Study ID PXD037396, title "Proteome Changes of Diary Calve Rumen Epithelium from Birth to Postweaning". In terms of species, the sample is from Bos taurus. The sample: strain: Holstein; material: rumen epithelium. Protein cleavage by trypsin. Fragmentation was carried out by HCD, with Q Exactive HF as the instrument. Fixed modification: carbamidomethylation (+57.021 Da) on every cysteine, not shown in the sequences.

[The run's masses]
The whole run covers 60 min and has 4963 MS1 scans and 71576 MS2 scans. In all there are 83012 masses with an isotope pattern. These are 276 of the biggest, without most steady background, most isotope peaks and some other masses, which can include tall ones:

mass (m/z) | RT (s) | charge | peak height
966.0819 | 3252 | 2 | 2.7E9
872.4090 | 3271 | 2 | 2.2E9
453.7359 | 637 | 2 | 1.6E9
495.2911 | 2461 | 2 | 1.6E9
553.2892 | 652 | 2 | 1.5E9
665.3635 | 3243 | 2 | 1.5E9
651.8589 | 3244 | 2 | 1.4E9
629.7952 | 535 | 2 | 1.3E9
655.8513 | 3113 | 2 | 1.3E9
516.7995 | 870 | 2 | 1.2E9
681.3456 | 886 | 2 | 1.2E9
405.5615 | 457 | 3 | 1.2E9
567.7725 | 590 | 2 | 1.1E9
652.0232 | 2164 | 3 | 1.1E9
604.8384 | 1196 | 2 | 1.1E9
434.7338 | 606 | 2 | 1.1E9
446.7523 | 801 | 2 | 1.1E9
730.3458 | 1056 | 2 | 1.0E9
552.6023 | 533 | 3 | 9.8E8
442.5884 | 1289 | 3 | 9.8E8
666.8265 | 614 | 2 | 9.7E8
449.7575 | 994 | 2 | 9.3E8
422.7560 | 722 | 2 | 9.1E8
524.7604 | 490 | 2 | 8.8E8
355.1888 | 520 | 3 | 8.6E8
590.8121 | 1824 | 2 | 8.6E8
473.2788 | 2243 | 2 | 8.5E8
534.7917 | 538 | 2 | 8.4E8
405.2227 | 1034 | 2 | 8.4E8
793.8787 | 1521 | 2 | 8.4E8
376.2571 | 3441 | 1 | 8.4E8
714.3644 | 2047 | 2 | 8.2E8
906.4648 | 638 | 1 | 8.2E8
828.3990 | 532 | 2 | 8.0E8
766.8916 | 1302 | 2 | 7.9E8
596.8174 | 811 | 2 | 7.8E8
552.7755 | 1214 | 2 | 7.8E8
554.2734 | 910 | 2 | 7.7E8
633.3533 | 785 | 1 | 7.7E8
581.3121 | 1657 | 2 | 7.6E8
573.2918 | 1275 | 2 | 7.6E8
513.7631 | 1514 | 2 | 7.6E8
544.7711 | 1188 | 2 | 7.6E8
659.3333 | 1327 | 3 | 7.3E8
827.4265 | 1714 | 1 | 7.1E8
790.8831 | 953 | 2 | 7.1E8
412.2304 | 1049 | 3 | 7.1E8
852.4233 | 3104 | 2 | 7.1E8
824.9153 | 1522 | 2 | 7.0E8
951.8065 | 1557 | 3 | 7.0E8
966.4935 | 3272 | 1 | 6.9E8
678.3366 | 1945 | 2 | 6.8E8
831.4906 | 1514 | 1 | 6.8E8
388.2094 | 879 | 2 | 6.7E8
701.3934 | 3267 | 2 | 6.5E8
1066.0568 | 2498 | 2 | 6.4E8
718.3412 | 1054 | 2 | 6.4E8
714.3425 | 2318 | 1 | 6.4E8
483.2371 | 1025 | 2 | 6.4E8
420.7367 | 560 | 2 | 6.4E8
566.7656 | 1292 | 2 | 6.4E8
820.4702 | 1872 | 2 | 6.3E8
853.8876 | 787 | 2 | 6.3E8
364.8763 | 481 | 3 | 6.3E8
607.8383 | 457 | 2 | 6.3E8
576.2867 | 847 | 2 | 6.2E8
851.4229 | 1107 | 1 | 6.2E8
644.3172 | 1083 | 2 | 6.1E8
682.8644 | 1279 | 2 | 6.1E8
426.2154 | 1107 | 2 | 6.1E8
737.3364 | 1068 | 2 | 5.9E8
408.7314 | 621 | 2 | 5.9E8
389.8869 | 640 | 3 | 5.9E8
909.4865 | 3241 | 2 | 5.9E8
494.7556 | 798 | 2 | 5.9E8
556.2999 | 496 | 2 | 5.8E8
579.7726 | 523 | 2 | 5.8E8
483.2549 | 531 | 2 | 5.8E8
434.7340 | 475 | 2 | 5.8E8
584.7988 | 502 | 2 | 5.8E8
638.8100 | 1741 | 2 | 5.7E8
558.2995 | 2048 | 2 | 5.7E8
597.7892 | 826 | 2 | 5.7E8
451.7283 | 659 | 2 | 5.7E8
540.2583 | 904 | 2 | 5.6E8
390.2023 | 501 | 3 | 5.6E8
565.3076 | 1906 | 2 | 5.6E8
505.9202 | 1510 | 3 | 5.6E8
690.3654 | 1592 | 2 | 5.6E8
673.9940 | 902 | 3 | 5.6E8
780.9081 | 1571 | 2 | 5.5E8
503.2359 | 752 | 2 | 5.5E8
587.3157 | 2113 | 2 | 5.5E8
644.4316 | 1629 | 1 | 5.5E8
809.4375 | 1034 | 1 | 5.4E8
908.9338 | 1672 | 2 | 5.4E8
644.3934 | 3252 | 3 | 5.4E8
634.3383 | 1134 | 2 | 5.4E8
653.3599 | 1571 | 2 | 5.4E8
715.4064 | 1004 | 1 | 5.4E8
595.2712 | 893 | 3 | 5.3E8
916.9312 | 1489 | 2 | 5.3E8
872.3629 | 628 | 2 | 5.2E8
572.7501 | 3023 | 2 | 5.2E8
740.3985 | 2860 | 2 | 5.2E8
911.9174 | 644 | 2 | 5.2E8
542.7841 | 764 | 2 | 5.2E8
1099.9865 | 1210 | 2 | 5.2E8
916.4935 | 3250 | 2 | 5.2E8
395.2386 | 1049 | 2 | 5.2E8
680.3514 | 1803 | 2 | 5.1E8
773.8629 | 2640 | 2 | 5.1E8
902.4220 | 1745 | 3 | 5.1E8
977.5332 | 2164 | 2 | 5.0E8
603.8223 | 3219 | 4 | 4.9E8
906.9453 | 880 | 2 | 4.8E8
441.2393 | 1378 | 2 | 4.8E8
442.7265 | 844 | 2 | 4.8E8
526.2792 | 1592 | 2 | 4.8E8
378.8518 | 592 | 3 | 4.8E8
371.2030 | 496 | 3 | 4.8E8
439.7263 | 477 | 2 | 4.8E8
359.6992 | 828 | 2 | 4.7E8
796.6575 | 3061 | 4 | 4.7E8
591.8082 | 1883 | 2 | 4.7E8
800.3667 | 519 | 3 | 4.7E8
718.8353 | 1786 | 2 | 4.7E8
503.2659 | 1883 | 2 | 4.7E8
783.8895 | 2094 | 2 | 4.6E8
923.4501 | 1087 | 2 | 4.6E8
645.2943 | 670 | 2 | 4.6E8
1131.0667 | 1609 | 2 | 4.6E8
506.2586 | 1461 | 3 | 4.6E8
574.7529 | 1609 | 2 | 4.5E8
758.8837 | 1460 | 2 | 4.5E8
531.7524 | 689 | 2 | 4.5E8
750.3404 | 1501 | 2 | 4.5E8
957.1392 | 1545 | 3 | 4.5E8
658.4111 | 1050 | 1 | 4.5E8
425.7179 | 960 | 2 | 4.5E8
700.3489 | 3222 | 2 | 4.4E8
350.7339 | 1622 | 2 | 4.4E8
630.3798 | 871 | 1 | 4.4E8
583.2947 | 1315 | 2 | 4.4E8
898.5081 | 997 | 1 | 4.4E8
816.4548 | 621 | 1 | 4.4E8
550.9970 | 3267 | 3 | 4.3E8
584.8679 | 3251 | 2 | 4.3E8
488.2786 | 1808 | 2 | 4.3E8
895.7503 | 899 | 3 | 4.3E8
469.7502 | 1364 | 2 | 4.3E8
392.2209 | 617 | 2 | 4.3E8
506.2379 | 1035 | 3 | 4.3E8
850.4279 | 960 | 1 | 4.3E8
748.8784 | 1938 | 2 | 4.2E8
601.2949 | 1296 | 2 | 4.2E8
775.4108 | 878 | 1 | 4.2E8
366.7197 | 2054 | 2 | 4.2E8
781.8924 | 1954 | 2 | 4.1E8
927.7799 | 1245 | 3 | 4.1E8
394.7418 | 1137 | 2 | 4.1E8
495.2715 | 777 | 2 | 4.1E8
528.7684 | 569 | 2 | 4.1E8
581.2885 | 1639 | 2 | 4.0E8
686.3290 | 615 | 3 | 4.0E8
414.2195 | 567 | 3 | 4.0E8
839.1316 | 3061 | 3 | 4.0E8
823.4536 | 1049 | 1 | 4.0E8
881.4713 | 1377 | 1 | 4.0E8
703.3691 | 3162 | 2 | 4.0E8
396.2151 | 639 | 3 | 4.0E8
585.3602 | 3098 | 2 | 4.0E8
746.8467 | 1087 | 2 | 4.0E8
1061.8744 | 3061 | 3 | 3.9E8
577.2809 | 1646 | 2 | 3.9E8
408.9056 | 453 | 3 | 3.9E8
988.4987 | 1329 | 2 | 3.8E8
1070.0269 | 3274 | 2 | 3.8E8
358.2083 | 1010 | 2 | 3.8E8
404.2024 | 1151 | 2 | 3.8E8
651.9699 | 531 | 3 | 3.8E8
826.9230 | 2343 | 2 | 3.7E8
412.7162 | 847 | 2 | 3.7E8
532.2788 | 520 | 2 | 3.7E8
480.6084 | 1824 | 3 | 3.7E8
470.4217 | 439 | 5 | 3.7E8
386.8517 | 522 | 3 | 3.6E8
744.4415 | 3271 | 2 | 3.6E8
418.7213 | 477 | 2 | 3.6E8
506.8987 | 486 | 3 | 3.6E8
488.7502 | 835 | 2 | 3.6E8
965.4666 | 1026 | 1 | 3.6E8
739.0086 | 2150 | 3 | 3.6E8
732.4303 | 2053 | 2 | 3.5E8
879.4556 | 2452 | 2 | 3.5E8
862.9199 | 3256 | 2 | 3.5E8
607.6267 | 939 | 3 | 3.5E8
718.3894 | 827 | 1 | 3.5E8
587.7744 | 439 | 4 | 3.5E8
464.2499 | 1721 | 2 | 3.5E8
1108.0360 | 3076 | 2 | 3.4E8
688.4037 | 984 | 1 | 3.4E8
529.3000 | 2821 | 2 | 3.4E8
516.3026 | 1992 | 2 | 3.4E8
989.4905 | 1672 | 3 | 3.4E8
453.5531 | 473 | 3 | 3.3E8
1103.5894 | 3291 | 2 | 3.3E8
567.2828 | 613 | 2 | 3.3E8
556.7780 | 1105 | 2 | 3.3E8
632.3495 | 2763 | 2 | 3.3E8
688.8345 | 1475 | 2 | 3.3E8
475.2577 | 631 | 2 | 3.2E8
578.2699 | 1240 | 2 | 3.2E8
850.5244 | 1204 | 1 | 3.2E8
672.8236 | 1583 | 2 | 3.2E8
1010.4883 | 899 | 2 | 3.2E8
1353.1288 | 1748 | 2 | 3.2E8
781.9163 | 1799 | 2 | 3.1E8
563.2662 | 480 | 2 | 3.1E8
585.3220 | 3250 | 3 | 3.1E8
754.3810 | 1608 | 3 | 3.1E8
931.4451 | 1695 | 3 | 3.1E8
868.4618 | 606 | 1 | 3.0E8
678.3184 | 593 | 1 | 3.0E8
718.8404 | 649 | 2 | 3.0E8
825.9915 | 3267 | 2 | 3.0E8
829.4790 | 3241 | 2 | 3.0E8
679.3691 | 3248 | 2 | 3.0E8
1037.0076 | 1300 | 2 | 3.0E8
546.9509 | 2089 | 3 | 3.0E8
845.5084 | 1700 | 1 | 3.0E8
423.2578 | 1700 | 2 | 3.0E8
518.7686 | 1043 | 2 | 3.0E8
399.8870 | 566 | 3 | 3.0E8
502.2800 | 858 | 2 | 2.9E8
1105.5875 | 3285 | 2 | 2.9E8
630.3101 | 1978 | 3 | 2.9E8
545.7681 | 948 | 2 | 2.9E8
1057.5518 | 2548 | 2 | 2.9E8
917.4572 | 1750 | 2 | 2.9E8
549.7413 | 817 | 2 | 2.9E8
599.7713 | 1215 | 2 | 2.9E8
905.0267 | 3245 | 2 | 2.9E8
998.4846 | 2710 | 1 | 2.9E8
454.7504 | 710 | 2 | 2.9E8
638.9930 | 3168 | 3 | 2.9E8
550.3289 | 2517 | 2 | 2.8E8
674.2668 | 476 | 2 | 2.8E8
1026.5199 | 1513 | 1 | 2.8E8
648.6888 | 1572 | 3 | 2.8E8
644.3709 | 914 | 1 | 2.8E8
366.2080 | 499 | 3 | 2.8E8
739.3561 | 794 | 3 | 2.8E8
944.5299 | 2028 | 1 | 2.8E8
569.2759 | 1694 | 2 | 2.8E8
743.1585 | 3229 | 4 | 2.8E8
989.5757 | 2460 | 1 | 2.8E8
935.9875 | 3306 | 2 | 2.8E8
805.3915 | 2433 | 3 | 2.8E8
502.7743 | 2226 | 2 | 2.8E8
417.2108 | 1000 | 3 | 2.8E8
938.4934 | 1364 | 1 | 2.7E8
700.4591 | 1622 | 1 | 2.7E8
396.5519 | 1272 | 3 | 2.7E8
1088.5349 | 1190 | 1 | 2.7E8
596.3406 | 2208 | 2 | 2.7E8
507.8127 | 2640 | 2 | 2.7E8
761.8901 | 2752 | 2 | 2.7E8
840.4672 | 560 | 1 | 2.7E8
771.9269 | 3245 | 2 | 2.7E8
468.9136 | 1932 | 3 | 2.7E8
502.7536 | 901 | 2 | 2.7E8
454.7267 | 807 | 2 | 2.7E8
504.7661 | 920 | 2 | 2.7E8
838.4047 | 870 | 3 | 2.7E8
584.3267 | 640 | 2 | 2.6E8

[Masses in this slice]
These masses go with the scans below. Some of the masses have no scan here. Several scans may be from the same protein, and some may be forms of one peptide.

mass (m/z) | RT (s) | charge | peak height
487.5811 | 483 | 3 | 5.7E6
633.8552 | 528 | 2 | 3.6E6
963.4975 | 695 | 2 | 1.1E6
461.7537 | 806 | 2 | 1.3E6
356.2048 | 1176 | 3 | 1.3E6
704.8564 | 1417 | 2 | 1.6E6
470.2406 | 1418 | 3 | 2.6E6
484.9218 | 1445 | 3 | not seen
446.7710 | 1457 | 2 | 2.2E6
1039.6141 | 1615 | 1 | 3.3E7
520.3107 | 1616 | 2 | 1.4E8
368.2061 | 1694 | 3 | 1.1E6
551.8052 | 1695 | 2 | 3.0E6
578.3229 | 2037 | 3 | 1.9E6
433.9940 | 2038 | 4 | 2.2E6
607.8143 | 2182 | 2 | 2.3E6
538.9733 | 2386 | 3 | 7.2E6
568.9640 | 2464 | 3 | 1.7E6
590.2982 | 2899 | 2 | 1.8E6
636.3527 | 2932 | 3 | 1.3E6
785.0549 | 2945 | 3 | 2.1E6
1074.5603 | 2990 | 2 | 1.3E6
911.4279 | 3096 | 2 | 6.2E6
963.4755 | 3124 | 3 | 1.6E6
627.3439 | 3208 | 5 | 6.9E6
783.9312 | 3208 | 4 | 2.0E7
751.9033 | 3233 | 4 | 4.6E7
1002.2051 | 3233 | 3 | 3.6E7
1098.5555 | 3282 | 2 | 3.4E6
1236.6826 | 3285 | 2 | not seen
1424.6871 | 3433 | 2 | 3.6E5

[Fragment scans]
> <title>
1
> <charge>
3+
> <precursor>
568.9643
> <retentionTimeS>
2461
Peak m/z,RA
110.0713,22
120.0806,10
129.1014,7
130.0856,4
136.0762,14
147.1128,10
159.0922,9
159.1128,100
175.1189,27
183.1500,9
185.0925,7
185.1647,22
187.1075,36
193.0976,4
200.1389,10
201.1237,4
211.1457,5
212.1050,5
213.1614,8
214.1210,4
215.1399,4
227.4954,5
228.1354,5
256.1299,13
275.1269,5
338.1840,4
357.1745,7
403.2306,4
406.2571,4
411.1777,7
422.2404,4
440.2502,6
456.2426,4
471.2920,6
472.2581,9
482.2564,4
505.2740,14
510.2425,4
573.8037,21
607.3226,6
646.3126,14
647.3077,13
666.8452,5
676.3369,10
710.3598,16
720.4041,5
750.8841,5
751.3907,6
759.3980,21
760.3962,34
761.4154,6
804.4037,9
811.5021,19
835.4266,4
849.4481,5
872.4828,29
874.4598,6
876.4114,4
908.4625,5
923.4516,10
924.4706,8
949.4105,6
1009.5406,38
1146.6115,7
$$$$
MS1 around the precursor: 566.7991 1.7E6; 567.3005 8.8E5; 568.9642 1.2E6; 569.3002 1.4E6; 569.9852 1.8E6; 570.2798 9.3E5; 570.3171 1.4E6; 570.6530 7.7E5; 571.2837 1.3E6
Putative peptide: SVVSWHHLINEIDR, probability 0.99
Source protein: Dystonin (DST, A0AAA9SX66)
Fragment matches:
H immonium: 110.0713
W immonium: 159.0922
a2: 159.1128
y1: 175.1189
b2: 187.1075
int IN-CO: 200.1389
int IN: 228.1354
int HH: 275.1269
int INE: 357.1745
y3: 403.2306
int SWH: 411.1777
int VVSW: 472.2581
y8²⁺: 505.2740
int VSWH: 510.2425
y9²⁺: 573.8037
y5: 646.3126
y10²⁺: 666.8452
y11²⁺: 710.3598
y12-H2O²⁺: 750.8841
y12-H2O²⁺ iso1: 751.3907
y6: 759.3980
y7: 872.4828
y8: 1009.5406

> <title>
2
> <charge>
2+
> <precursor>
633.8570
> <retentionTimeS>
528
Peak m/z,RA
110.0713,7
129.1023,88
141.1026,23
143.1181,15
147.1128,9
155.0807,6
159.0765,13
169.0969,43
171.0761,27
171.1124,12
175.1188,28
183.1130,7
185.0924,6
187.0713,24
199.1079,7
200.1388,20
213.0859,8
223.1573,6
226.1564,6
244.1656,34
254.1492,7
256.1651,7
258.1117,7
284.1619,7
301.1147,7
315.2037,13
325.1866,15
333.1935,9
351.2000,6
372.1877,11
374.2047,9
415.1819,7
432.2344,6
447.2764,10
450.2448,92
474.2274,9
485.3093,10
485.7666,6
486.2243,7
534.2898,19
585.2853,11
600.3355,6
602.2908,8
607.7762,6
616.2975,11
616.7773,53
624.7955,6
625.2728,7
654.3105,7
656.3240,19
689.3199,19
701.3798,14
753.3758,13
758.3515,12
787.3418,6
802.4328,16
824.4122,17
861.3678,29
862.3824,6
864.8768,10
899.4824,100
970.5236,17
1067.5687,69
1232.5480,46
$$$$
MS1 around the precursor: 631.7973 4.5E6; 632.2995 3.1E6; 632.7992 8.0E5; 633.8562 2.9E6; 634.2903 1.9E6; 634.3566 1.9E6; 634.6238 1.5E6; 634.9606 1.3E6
Putative peptide: AKPAPTTDAVAPK, probability 0.99
Source protein: Ribosomal L1 domain-containing protein 1 (RSL1D1, A4FV97)
Fragment matches:
y1-H2O: 129.1023
y1: 147.1128
b2-NH3: 183.1130
b2: 200.1388
y2-H2O: 226.1564
y2: 244.1656
y3: 315.2037
b7-H2O²⁺: 325.1866
y7²⁺: 351.2000
int PTTD: 415.1819
b5-H2O: 447.2764
y9²⁺: 450.2448
y5: 485.3093
y10²⁺: 485.7666
y11²⁺: 534.2898
int PTTDAV: 585.2853
y6: 600.3355
y7: 701.3798
y8: 802.4328
y9: 899.4824
y10: 970.5236
y11: 1067.5687

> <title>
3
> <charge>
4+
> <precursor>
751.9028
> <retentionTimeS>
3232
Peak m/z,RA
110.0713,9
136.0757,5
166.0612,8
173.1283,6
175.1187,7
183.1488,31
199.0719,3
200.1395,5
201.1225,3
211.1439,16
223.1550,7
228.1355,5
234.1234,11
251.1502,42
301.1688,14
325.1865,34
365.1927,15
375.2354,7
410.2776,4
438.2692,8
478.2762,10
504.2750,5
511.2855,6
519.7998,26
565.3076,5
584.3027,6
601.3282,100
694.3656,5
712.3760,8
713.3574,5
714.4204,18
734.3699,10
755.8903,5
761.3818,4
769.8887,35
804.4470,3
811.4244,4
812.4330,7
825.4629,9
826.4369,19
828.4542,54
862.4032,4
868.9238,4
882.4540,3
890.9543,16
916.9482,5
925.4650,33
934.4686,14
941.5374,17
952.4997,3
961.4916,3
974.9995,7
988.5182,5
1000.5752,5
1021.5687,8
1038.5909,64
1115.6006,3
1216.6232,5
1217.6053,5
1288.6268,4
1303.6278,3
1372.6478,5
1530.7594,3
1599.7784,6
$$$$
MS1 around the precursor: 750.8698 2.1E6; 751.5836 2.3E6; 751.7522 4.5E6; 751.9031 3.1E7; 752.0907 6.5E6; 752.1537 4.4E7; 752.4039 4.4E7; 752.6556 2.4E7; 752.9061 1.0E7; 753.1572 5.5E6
Putative peptide: LHNLSFLYLDHNALESVPLNLPESLR, probability 0.99
Source protein: Mimecan (OGN, P19879)
Fragment matches:
H immonium: 110.0713
Y immonium: 136.0757
int LS-CO: 173.1283
y1: 175.1187
int PL-CO: 183.1488
int NL-CO: 200.1395
int LS: 201.1225
int PL: 211.1439
a2: 223.1550
int NL: 228.1355
b2: 251.1502
y5²⁺: 301.1688
int PLN: 325.1865
b3: 365.1927
y3: 375.2354
int PLNL: 438.2692
b4: 478.2762
y4: 504.2750
y9-NH3²⁺: 511.2855
y9²⁺: 519.7998
b5: 565.3076
y5-NH3: 584.3027
y5: 601.3282
b6-H2O: 694.3656
b6: 712.3760
y6: 714.4204
b12²⁺: 734.3699
b13-NH3²⁺: 761.3818
b13²⁺: 769.8887
y7-NH3: 811.4244
b7: 825.4629
b14²⁺: 826.4369
y7: 828.4542
b15²⁺: 890.9543
b16-H2O²⁺: 925.4650
b16²⁺: 934.4686
y8: 941.5374
y17²⁺: 952.4997
b17-H2O²⁺: 974.9995
b8: 988.5182
y9-NH3: 1021.5687
y9: 1038.5909
b10: 1216.6232

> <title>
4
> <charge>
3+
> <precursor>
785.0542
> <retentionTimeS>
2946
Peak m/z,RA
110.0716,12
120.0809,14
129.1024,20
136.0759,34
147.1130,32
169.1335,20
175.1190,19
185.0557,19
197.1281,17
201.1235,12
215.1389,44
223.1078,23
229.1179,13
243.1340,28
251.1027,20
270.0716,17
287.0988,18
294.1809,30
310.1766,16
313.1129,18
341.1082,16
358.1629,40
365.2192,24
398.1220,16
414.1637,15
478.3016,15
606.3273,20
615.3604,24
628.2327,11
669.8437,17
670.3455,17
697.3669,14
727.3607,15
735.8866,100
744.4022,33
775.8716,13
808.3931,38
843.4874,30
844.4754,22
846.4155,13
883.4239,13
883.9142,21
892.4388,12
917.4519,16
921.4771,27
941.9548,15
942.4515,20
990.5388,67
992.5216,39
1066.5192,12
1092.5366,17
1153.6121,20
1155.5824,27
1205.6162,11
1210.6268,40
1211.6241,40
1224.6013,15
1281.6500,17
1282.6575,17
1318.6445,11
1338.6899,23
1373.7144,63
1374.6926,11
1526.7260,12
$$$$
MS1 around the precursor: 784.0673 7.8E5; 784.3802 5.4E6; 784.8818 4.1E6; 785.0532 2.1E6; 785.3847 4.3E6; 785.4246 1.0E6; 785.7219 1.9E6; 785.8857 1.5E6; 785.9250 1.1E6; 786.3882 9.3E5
Putative peptide: LEDLVQESMEEKEELLQYK, probability 0.90
Source protein: Dystonin (DST, A0AAA9SX66)
Fragment matches:
y1-H2O: 129.1024
Y immonium: 136.0759
y1: 147.1130
a2: 215.1389
b2: 243.1340
y2: 310.1766
b3: 358.1629
y14-H2O²⁺: 883.4239
y14-NH3²⁺: 883.9142
y14²⁺: 892.4388
y15²⁺: 941.9548
y15²⁺ iso1: 942.4515
y12: 1526.7260

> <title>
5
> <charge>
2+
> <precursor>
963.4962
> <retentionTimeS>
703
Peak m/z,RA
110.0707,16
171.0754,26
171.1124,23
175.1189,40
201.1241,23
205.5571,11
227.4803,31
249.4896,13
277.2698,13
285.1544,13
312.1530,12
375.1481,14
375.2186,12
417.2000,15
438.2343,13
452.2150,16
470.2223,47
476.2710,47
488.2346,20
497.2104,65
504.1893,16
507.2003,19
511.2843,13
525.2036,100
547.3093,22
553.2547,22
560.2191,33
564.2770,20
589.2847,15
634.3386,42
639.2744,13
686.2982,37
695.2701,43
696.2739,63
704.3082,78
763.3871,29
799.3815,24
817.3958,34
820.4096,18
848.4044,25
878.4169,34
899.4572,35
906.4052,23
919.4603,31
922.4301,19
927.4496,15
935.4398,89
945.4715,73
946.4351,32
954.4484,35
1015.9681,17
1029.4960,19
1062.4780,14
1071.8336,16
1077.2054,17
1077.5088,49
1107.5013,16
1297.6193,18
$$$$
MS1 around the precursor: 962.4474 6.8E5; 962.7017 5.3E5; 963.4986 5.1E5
Putative peptide: TVESATDIKADIN(+0.98)KTYR, probability 0.55; alternatively TVESATDIKADINKTYR with an M+1 precursor, probability 0.35
Source protein: Lysosome-associated membrane glycoprotein 1 (LAMP1, Q05204)
Fragment matches (first sequence):
y1: 175.1189
b2: 201.1241
b3-H2O: 312.1530
b4: 417.2000
b5-H2O: 470.2223
b5: 488.2346
b6: 589.2847
b7-H2O: 686.2982
b7: 704.3082
b8-H2O: 799.3815
b8: 817.3958

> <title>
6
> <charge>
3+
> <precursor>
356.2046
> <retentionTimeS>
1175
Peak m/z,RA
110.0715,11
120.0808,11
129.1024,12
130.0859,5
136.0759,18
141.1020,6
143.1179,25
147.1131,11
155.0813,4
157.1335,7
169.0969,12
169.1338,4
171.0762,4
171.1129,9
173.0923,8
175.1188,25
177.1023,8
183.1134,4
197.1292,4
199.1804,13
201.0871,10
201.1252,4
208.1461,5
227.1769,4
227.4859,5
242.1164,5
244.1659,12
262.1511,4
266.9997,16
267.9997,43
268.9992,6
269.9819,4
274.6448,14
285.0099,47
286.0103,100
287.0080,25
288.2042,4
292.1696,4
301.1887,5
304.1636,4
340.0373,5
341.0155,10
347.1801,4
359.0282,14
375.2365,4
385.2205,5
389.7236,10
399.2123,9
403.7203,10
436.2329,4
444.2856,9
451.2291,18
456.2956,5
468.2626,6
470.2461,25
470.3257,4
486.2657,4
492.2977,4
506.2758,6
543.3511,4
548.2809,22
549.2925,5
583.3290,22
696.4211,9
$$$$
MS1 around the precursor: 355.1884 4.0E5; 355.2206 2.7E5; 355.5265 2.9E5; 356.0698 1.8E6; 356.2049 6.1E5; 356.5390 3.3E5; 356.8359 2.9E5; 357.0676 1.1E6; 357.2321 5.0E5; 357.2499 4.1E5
Putative peptide: AVEALLAHSR, probability 0.99
Source protein: Ribosomal L1 domain-containing protein 1 (RSL1D1, A4FV97)
Fragment matches:
H immonium: 110.0715
a2: 143.1179
b2: 171.1129
y1: 175.1188
y2: 262.1511
y5²⁺: 292.1696
y3: 399.2123
y4: 470.2461
y5: 583.3290
y6: 696.4211

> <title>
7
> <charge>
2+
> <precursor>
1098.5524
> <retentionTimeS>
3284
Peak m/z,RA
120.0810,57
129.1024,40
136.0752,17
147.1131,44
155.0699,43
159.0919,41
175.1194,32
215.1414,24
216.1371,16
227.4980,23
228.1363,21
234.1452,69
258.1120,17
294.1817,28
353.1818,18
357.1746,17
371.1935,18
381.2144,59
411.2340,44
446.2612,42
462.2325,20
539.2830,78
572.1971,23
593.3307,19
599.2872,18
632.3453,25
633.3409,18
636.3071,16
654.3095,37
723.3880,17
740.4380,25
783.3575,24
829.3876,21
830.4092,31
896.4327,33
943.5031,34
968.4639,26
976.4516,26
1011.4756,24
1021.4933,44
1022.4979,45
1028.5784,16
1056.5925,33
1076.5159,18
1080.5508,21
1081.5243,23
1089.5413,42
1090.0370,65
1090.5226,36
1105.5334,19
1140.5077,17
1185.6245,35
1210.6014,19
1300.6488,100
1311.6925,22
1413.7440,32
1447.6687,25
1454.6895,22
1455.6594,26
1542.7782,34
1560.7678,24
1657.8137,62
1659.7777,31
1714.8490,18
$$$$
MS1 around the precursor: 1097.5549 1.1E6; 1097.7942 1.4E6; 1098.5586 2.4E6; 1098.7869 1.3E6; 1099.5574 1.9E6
Putative peptide: (+26.02)-RLDFTGNLIEDIEDGTFSK, probability 0.45
Source protein: Mimecan (OGN, P19879), if the peptide is right
Fragment matches:
F immonium: 120.0810
y1-H2O: 129.1024
y1: 147.1131
y2-H2O: 216.1371
int NL: 228.1363
y2: 234.1452
y3: 381.2144
b3: 411.2340
y5: 539.2830
y6-H2O: 636.3071
y6: 654.3095
y7: 783.3575
b7: 830.4092
y8: 896.4327
b8: 943.5031
y9: 1011.4756
b9: 1056.5925
precursor-H2O²⁺: 1089.5413
precursor-NH3²⁺: 1090.0370
y10: 1140.5077
b10: 1185.6245
b11: 1300.6488
b12: 1413.7440
b13: 1542.7782
b14: 1657.8137
b15: 1714.8490

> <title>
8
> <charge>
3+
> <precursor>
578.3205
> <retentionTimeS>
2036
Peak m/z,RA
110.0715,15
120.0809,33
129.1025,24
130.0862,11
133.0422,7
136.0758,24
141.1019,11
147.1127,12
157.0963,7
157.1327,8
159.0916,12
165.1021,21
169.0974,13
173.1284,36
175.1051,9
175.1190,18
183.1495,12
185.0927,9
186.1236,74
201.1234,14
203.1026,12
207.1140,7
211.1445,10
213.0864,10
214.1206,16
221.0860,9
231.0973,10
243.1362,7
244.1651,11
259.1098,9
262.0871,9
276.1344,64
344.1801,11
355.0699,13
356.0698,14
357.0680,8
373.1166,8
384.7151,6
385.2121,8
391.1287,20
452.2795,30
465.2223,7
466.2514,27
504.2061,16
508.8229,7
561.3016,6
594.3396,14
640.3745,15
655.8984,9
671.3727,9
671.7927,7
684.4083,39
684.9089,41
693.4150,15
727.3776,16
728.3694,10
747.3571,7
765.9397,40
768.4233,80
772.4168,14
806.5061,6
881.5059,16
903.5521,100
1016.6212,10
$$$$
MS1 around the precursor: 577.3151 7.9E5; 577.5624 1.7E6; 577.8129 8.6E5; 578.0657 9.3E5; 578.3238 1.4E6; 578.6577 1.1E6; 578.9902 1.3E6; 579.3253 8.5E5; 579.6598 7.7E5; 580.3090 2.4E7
Putative peptide: NVCTELLPIVKPHGR, probability 0.99
Source protein: Carbonyl reductase (NADPH) (CBR3, Q0VC97)
Fragment matches:
H immonium: 110.0715
C(cam) immonium: 133.0422
y1: 175.1190
a2: 186.1236
b2: 214.1206
int TEL: 344.1801
int CTE-H2O: 373.1166
int CTE: 391.1287
y8²⁺: 452.2795
y4: 466.2514
y9²⁺: 508.8229
y5: 594.3396
y6: 693.4150
y7: 806.5061
y8: 903.5521

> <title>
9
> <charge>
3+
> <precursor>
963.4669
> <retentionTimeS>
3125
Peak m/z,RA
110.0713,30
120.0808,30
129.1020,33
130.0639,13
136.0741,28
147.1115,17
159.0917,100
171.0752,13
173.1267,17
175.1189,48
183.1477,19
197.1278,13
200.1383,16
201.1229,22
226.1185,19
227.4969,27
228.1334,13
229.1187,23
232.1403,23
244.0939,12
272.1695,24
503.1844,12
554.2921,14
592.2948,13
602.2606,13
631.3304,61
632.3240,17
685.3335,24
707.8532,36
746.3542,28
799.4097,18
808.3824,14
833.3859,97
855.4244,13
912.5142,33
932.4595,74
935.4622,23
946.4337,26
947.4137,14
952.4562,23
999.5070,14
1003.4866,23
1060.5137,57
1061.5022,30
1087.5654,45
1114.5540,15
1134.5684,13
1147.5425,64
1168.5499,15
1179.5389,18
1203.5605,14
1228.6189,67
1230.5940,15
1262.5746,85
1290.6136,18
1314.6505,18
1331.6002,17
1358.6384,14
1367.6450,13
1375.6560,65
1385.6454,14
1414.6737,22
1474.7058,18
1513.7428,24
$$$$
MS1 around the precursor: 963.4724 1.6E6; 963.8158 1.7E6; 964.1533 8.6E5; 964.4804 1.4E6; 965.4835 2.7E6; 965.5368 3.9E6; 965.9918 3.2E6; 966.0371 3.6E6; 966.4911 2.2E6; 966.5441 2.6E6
Putative peptide: KLVTDQNISDNWVIDSGAVSDWNVGR, probability 0.90
Source protein: Low molecular weight phosphotyrosine protein phosphatase (ACP1, P11064)
Fragment matches:
W immonium: 159.0917
int VT-CO: 173.1267
y1: 175.1189
int NI-CO: 200.1383
int VT: 201.1229
int NI: 228.1334
int ID: 229.1187
y2: 232.1403
int DQ: 244.0939
int SDNW: 503.1844
y5: 631.3304
b12²⁺: 707.8532
y6: 746.3542
y7: 833.3859
b8: 912.5142
y8: 932.4595
y9: 1003.4866
y10: 1060.5137
b10: 1114.5540
y11: 1147.5425
b11: 1228.6189
y12: 1262.5746
y13-NH3: 1358.6384
y13: 1375.6560
b12: 1414.6737
y14: 1474.7058
b13: 1513.7428

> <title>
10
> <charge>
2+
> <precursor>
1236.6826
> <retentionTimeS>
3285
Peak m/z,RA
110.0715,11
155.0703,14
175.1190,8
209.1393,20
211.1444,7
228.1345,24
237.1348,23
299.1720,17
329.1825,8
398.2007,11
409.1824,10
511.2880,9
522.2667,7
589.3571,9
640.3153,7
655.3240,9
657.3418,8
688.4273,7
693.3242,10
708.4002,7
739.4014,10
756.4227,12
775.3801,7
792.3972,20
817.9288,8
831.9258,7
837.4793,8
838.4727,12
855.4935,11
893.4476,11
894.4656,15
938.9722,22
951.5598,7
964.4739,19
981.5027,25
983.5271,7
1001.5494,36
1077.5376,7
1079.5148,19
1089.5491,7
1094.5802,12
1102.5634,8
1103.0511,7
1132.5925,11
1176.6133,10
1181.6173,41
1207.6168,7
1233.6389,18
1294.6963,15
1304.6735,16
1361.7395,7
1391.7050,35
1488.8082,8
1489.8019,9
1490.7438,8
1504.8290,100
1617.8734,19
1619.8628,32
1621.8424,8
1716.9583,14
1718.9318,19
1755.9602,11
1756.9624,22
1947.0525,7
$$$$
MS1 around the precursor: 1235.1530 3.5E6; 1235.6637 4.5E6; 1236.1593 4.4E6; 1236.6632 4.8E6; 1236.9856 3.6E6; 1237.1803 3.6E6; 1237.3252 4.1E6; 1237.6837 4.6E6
Putative peptide: LNTSIQVVLLSATMPTDVLEVTK, probability 0.99
Source protein: Eukaryotic initiation factor 4A-II (EIF4A2, Q3SZ65)
Fragment matches:
b2: 228.1345
b3: 329.1825
b4-H2O: 398.2007
b5-H2O: 511.2880
y5: 589.3571
y6: 688.4273
b7-NH3: 739.4014
b7: 756.4227
b8-H2O: 837.4793
b8-NH3: 838.4727
b8: 855.4935
b9-NH3: 951.5598
y9-H2O: 983.5271
y9: 1001.5494
y10: 1132.5925
y11: 1233.6389
y12: 1304.6735
y13: 1391.7050
y15: 1617.8734
y16: 1716.9583

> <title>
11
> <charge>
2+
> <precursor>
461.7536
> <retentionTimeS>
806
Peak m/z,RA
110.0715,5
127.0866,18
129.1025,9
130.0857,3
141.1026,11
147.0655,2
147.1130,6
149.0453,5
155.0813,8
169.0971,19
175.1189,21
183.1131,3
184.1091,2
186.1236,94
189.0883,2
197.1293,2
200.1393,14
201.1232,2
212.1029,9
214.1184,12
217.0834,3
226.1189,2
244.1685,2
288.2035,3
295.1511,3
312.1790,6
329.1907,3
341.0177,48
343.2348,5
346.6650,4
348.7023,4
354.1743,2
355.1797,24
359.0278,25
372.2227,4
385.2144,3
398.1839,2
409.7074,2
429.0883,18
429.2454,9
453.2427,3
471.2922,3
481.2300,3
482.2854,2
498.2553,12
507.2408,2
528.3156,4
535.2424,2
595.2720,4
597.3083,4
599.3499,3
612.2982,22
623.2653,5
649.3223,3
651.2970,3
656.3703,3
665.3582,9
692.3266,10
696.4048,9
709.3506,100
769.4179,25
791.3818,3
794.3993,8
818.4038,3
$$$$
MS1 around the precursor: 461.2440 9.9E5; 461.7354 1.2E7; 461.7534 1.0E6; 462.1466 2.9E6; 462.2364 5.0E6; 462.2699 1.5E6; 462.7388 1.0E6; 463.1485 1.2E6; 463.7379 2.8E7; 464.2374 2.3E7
Putative peptide: KETEFLR, probability 0.75
Source protein: non-specific serine/threonine protein kinase (STK38L, A7MB32), if the peptide is right
Fragment matches:
y1: 175.1189
y2: 288.2035
precursor-NH3²⁺: 453.2427
y5: 665.3582
y6: 794.3993

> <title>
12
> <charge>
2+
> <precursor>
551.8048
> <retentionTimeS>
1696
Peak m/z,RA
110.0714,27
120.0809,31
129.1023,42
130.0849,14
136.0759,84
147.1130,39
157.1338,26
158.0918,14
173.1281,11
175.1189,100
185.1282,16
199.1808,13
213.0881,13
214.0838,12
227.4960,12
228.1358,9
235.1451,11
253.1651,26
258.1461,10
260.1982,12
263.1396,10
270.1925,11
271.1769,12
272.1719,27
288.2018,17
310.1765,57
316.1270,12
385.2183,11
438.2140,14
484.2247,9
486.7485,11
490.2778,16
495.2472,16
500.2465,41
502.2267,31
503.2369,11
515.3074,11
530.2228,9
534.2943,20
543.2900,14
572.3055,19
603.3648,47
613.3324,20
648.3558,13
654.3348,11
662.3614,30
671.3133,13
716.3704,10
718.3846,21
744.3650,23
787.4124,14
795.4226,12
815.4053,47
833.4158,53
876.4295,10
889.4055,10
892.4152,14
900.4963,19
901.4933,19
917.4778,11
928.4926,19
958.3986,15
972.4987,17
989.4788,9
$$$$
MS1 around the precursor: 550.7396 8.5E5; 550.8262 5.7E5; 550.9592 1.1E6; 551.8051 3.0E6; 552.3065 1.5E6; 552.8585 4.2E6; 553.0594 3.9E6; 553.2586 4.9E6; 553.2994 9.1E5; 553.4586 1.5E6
Putative peptide: LRDDIMALR, probability 0.99
Source protein: Dystonin (DST, A0AAA9SX66)
Fragment matches:
y1-NH3: 158.0918
y1: 175.1189
b2-NH3: 253.1651
b2: 270.1925
y2-NH3: 271.1769
y2: 288.2018
b3: 385.2183
y8-NH3²⁺: 486.7485
y4: 490.2778
b4: 500.2465
precursor-NH3²⁺: 543.2900
y5: 603.3648
b5: 613.3324
a6: 716.3704
y6: 718.3846
b6: 744.3650
a7: 787.4124
b7: 815.4053
y7: 833.4158
a8: 900.4963
a8 iso1: 901.4933
b8: 928.4926
y8-NH3: 972.4987

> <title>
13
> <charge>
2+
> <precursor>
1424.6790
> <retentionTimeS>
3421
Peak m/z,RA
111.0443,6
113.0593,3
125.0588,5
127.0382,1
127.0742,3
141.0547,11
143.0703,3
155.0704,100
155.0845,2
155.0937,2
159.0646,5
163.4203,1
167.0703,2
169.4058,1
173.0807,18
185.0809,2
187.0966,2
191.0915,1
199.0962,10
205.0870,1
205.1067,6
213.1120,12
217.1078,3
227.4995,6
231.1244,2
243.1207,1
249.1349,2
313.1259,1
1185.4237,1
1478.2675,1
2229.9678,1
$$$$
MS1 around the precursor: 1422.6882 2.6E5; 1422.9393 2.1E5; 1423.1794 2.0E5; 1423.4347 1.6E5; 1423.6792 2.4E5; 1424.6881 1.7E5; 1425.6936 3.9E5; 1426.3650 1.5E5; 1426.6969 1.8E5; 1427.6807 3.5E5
Putative peptide: not identified

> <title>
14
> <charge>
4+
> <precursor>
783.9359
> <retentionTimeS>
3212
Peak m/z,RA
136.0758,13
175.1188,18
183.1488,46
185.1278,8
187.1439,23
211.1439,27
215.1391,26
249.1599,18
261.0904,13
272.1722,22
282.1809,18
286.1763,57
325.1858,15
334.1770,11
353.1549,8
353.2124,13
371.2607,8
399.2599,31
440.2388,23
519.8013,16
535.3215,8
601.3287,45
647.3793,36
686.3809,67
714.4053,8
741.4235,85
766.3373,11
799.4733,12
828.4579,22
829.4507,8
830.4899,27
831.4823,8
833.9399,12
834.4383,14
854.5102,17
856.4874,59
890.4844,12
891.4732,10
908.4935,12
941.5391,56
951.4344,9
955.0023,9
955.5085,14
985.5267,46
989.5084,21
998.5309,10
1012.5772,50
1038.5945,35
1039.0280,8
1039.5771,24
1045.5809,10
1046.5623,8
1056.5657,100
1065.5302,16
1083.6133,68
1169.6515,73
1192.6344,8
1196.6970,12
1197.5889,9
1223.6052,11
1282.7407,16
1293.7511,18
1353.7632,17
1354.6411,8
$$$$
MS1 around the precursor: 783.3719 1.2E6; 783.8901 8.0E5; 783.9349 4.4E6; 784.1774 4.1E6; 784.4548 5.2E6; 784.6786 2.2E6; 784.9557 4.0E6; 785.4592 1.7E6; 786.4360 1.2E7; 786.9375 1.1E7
Against scan 3, the neutral mass is about 128.13 Da heavier. The peaks in common include that scan's y1, y5, y6, y7, y8, y9 and y9²⁺. Shifted by that mass, divided by the ion's charge: that scan's b13²⁺ to 833.9399 (b14²⁺ here), b14²⁺ to 890.4844 (b15²⁺ here), b15²⁺ to 955.0023 (b16²⁺ here), b16²⁺ to 998.5309 (b17²⁺ here).
Putative peptide: KLHNLSFLYLDHNALESVPLNLPESLR, probability 0.90
Source protein: Mimecan (OGN, P19879)
Fragment matches:
Y immonium: 136.0758
y1: 175.1188
y9²⁺: 519.8013
y5: 601.3287
y6: 714.4053
y7: 828.4579
b14²⁺: 833.9399
b14²⁺ iso1: 834.4383
b15²⁺: 890.4844
y8: 941.5391
b16²⁺: 955.0023
b16²⁺ iso1: 955.5085
b17-H2O²⁺: 989.5084
b17²⁺: 998.5309
y9: 1038.5945

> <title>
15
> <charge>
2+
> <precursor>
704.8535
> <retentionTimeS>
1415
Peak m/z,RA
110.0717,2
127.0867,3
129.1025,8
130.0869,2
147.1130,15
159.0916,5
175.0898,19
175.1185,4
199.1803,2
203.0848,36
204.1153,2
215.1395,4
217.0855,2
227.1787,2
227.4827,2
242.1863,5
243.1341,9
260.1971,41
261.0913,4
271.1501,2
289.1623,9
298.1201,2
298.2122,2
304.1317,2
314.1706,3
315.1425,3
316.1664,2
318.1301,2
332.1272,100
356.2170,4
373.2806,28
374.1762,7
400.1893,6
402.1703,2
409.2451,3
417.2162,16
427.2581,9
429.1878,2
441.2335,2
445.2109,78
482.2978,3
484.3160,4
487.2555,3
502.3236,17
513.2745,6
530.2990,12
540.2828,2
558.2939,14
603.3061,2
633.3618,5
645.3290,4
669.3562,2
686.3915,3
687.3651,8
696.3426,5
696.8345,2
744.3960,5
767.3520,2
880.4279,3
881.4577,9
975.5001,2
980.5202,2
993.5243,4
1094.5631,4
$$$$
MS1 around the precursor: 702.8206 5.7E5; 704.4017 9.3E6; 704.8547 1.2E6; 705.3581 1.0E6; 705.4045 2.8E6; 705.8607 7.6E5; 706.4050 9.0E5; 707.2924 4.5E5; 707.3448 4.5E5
Putative peptide: WQNVHVQIDNR, probability 0.90
Source protein: Dystonin (DST, A0AAA9SX66)
Fragment matches:
H immonium: 110.0717
W immonium: 159.0916
y1: 175.1185
y2-H2O: 271.1501
y2: 289.1623
b2-NH3: 298.1201
b2: 315.1425
b6-NH3²⁺: 374.1762
b3: 429.1878
y7²⁺: 441.2335
y10-NH3²⁺: 603.3061
y5: 645.3290
precursor-NH3²⁺: 696.3426
y6: 744.3960
y7: 881.4577
y8: 980.5202
y9: 1094.5631

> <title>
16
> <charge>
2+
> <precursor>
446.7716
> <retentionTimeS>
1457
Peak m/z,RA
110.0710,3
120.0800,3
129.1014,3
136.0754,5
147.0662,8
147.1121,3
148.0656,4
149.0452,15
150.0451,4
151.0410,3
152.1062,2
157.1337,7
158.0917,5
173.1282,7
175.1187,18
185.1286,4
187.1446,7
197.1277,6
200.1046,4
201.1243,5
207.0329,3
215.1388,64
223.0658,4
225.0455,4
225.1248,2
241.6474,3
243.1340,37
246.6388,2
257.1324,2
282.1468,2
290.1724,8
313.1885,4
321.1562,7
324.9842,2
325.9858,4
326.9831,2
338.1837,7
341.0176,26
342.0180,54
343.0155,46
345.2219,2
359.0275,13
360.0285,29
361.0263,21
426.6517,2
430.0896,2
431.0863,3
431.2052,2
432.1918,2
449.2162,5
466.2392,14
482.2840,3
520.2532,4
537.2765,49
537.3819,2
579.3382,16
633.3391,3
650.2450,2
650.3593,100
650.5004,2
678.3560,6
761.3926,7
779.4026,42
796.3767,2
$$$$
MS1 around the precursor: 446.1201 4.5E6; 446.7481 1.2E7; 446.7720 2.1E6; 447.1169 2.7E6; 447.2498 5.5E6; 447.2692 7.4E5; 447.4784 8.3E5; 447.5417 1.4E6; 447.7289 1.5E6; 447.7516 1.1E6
Putative peptide: LSLPHGIR, probability 0.65
Source protein: Ribosomal L1 domain-containing protein 1 (RSL1D1, A4FV97), if the peptide is right
Fragment matches:
H immonium: 110.0710
y1-NH3: 158.0917
a2: 173.1282
y1: 175.1187
b2: 201.1243
y4²⁺: 241.6474
y5²⁺: 290.1724
y3: 345.2219
y4: 482.2840
y5: 579.3382

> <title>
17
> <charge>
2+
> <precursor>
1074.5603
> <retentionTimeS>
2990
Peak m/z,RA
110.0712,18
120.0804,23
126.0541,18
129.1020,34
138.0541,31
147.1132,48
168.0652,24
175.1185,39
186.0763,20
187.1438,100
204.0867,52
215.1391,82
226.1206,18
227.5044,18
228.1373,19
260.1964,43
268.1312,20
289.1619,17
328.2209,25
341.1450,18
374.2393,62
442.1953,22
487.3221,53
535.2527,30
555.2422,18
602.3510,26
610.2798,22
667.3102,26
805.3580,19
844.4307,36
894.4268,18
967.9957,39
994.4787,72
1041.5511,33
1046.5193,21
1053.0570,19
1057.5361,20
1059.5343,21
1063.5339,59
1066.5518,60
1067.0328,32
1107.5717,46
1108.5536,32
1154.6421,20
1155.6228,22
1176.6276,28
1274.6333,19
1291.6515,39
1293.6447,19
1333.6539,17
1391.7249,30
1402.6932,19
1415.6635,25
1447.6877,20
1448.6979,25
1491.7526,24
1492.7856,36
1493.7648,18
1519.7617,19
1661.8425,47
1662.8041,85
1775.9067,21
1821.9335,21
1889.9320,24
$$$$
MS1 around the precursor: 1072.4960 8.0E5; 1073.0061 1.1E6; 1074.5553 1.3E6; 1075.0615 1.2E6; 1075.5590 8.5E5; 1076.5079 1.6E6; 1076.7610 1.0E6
Putative peptide: TILSNQTVDIPENVDINLK + a sodium ion in place of a proton (+21.982 Da) (site open), probability 0.90
Source protein: Large ribosomal subunit protein uL6 (RPL9, Q3SYR7)
Fragment matches:
y1-H2O: 129.1020
y1: 147.1132
a2: 187.1438
b2: 215.1391
y2: 260.1964
b3: 328.2209
int PEN: 341.1450
y3: 374.2393
y4: 487.3221
int PENVD: 555.2422
y5: 602.3510
b9: 994.4787
y9: 1041.5511
b10: 1107.5717
y10: 1154.6421
y11-NH3: 1274.6333
y11: 1291.6515
b12: 1333.6539
b13: 1447.6877
b13 iso1: 1448.6979
y13: 1491.7526

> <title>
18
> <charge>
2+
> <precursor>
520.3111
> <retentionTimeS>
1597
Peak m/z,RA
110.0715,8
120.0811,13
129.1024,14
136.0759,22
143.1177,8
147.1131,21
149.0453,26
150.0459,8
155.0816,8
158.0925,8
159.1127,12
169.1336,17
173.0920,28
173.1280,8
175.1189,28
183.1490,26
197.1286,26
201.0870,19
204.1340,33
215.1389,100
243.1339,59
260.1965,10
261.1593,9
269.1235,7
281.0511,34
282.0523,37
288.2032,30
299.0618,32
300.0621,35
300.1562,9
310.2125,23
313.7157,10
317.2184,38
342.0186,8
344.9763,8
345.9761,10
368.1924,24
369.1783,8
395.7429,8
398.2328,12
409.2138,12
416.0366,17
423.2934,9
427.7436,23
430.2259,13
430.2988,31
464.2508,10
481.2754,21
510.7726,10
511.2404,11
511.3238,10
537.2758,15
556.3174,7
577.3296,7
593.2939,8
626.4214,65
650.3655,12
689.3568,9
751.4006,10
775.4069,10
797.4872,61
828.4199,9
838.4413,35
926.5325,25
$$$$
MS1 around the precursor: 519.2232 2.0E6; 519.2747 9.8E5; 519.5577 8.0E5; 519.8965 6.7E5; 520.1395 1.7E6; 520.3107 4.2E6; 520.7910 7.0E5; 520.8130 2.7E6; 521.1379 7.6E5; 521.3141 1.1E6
Putative peptide: LEGNPVILGK, probability 0.99
Source protein: Mimecan (OGN, P19879)
Fragment matches:
y1-H2O: 129.1024
y1: 147.1131
y2: 204.1340
a2: 215.1389
b2: 243.1339
int GNP: 269.1235
b3: 300.1562
int PVI: 310.2125
y6²⁺: 313.7157
y3: 317.2184
int GNPV: 368.1924
int PVIL: 423.2934
y4: 430.2988
b6-NH3: 593.2939
y6: 626.4214
y8: 797.4872
y9: 926.5325

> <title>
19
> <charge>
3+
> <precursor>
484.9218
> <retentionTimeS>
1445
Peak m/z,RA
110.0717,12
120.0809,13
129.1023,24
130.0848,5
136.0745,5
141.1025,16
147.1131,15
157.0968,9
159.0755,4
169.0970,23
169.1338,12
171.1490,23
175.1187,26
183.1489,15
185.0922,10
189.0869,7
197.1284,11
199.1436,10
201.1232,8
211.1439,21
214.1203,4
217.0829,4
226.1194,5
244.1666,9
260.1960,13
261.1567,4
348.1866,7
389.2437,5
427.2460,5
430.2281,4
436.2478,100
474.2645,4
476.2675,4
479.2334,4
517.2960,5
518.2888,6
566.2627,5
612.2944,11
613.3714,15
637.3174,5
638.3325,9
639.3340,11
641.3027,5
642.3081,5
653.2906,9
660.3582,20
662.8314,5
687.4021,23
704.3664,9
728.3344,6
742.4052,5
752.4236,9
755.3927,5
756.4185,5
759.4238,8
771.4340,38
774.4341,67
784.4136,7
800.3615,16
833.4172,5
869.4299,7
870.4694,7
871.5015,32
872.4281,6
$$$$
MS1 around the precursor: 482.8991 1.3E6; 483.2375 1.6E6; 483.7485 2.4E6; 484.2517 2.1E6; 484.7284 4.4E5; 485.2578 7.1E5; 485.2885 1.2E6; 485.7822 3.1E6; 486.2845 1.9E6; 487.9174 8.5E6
Putative peptide: KFTDKEWETIR, probability 0.90
Source protein: L-aminoadipate-semialdehyde dehydrogenase-phosphopantetheinyl transferase (AASDHPPT, A0A3Q1LL63)
Fragment matches:
F immonium: 120.0809
y1: 175.1187
y3: 389.2437
precursor-NH3³⁺: 479.2334
y4: 518.2888
y10²⁺: 662.8314
y5: 704.3664
y6: 833.4172

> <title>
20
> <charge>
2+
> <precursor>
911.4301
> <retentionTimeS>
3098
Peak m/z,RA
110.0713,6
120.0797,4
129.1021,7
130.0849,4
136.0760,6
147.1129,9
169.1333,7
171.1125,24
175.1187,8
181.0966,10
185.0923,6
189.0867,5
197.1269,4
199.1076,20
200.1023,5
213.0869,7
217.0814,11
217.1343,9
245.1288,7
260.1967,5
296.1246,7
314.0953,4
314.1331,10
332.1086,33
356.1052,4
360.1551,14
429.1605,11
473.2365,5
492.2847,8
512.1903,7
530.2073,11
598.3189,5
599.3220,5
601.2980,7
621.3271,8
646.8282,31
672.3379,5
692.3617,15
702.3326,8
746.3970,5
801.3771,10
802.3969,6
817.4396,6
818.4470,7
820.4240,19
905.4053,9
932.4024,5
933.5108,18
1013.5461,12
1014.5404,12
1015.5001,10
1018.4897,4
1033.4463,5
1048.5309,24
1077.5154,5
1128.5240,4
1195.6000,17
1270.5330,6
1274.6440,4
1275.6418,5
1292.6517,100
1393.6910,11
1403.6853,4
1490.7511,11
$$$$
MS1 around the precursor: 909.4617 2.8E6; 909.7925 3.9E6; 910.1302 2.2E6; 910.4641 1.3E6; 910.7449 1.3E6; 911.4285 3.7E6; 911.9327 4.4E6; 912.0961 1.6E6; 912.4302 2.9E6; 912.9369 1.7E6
Putative peptide: TDDPTPFDIQAEMTLK, probability 0.99
Source protein: Carbonyl reductase (NADPH) (CBR3, Q0VC97)
Fragment matches:
F immonium: 120.0797
y1-H2O: 129.1021
y1-NH3: 130.0849
y1: 147.1129
int PT-CO: 171.1125
int PT-H2O: 181.0966
int DP-CO: 185.0923
a2: 189.0867
int PT: 199.1076
int QA: 200.1023
int DP: 213.0869
b2: 217.0814
int PF-CO: 217.1343
int PF: 245.1288
y2: 260.1967
int DPT-H2O: 296.1246
b3-H2O: 314.0953
int DPT: 314.1331
b3: 332.1086
int PFD: 360.1551
b4: 429.1605
int PFDI: 473.2365
y4: 492.2847
b5: 530.2073
int PFDIQ: 601.2980
y5: 621.3271
y11²⁺: 646.8282
int PFDIQA: 672.3379
y6: 692.3617
y7: 820.4240
y8: 933.5108
y9: 1048.5309
y10: 1195.6000
y11-H2O: 1274.6440
y11-H2O iso1: 1275.6418
y11: 1292.6517
y12: 1393.6910
y13: 1490.7511

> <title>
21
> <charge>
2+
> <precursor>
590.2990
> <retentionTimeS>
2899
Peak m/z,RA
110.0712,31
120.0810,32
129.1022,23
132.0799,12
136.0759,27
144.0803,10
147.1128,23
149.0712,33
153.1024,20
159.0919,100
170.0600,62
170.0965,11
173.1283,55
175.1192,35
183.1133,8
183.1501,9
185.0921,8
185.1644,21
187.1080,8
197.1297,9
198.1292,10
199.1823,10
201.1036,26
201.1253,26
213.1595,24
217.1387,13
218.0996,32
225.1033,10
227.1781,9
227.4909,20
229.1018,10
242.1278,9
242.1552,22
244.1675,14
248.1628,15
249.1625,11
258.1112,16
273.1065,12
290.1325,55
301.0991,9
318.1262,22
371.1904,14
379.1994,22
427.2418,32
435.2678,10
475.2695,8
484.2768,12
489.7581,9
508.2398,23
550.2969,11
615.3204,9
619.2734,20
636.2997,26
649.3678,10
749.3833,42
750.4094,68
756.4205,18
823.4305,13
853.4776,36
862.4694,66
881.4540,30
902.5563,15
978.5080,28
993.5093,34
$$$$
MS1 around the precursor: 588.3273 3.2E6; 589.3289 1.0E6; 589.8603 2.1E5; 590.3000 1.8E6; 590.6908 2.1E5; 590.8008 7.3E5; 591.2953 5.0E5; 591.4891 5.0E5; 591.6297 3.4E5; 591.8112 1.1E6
Putative peptide: WMIIQEMTK, probability 0.99
Source protein: NADH-ubiquinone oxidoreductase chain 2 (MT-ND2, P03892)
Fragment matches:
y1-H2O: 129.1022
y1: 147.1128
W immonium: 159.0919
y2: 248.1628
a2: 290.1325
b2: 318.1262
int IQE: 371.1904
y3: 379.1994
int IIQE: 484.2768
y4: 508.2398
y5-NH3: 619.2734
y5: 636.2997
y6: 749.3833
y7: 862.4694
y8: 993.5093
Probable co-eluting peptide: SIPMTVDFIR/2 at m/z 589.82, with y1 175.1192, y3 435.2678, y4 550.2969, y5 649.3678, y6 750.4094, y7 881.4540, y8 978.5080

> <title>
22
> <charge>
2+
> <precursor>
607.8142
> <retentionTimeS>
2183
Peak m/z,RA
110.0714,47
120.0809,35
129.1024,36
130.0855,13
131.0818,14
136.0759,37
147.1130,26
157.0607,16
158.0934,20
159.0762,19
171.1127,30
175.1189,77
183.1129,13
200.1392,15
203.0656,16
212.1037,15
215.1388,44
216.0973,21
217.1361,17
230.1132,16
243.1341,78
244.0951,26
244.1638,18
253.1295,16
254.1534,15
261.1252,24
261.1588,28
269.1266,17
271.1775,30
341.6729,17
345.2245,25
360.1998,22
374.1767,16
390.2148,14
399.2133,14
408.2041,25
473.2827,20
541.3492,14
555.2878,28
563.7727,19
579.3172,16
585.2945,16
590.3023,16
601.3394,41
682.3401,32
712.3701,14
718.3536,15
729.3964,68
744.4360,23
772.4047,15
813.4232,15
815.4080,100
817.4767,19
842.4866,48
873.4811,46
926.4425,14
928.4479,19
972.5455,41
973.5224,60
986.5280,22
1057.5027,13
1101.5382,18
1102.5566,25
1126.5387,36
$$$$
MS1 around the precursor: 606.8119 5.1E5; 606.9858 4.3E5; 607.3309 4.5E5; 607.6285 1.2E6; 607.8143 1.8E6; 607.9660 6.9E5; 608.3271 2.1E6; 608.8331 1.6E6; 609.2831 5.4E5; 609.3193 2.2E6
Putative peptide: LGTQPYFFNK, probability 0.90
Fragment matches:
F immonium: 120.0809
y1-H2O: 129.1024
y1-NH3: 130.0855
Y immonium: 136.0759
y1: 147.1130
b2: 171.1127
a3: 244.1638
b3-H2O: 254.1534
y2: 261.1588
y3-H2O: 390.2148
y6²⁺: 408.2041
y4: 555.2878
y5: 718.3536
y6: 815.4080
y7-NH3: 926.4425
y9: 1101.5382

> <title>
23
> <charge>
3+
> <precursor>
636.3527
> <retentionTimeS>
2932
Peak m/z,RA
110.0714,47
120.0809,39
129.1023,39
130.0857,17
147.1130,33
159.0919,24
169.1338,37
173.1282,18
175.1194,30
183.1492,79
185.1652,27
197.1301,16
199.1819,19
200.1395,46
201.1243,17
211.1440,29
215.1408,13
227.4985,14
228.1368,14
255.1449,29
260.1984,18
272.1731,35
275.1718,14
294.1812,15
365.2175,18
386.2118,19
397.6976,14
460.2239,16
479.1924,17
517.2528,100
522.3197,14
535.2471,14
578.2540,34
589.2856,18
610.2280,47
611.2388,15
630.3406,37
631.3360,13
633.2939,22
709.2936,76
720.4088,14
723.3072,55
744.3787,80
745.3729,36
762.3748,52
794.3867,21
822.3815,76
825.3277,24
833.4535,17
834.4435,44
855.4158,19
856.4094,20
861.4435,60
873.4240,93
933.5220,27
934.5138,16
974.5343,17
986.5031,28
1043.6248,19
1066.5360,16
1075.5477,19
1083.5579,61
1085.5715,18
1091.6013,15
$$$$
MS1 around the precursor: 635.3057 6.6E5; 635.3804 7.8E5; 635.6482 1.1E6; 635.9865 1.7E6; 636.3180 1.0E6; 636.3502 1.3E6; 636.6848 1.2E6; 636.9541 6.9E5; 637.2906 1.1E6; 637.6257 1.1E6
Putative peptide: KEYGGLNVLVNNAGIAFK, probability 0.99
Source protein: Carbonyl reductase (NADPH) (CBR3, Q0VC97)
Fragment matches:
F immonium: 120.0809
y1-H2O: 129.1023
y1-NH3: 130.0857
y1: 147.1130
y2: 294.1812
y3: 365.2175
b4-H2O: 460.2239
b5: 535.2471
precursor-H2O³⁺: 630.3406
y7: 720.4088
b7-H2O: 744.3787
b7: 762.3748
a8: 833.4535
y8: 834.4435
b8: 861.4435
y9: 933.5220
b9: 974.5343

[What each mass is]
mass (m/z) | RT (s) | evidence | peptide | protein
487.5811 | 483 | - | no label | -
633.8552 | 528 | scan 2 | AKPAPTTDAVAPK | RSL1D1
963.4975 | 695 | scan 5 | TVESATDIKADIN(+0.98)KTYR (uncertain) | LAMP1
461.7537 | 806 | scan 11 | KETEFLR (uncertain) | STK38L, if the peptide is right
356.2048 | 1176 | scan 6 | AVEALLAHSR | RSL1D1
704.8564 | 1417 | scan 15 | WQNVHVQIDNR | DST
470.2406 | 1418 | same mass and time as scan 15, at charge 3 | WQNVHVQIDNR | DST
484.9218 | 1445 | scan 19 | KFTDKEWETIR | AASDHPPT
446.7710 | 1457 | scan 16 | LSLPHGIR (uncertain) | RSL1D1, if the peptide is right
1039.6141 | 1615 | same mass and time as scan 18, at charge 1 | LEGNPVILGK | OGN
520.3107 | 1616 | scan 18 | LEGNPVILGK | OGN
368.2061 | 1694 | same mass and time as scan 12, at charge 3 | LRDDIMALR | DST
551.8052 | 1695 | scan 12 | LRDDIMALR | DST
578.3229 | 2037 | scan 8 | NVCTELLPIVKPHGR | CBR3
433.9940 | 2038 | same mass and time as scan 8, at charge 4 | NVCTELLPIVKPHGR | CBR3
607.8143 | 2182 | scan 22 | LGTQPYFFNK | -
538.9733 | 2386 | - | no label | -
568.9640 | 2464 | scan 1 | SVVSWHHLINEIDR | DST
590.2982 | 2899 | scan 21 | WMIIQEMTK | MT-ND2
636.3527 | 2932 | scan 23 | KEYGGLNVLVNNAGIAFK | CBR3
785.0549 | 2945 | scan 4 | LEDLVQESMEEKEELLQYK | DST
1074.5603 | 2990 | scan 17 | TILSNQTVDIPENVDINLK, carrying a sodium ion in place of a proton (+21.982 Da) at an undetermined site | RPL9
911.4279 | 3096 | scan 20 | TDDPTPFDIQAEMTLK | CBR3
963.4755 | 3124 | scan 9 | KLVTDQNISDNWVIDSGAVSDWNVGR | ACP1
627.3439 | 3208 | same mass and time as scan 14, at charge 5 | KLHNLSFLYLDHNALESVPLNLPESLR | OGN
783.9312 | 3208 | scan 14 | KLHNLSFLYLDHNALESVPLNLPESLR | OGN
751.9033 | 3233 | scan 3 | LHNLSFLYLDHNALESVPLNLPESLR | OGN
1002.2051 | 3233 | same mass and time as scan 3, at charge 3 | LHNLSFLYLDHNALESVPLNLPESLR | OGN
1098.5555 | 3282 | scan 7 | (+26.02)-RLDFTGNLIEDIEDGTFSK (only a guess) | OGN, if the peptide is right
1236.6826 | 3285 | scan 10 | LNTSIQVVLLSATMPTDVLEVTK | EIF4A2
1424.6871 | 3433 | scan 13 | no label | -

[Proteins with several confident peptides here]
- Scans 1, 4, 12 and 15: 4 peptides of Dystonin (DST, A0AAA9SX66). These scans cover residues 143-151, 517-535, 649-662 and 945-955 of its 7267 residues.
- Scans 2 and 6: 2 peptides of Ribosomal L1 domain-containing protein 1 (RSL1D1, A4FV97). These scans cover residues 37-46 and 314-326 of its 482 residues. Scan 16 may belong here too.
- Scans 3, 14 and 18: 3 peptides of Mimecan (OGN, P19879). These scans cover residues 212-238 and 273-282 of its 299 residues. Scan 7 may belong here too.
- Scans 8, 20 and 23: 3 peptides of Carbonyl reductase (NADPH) (CBR3, Q0VC97). These scans cover residues 79-112 and 120-134 of its 277 residues.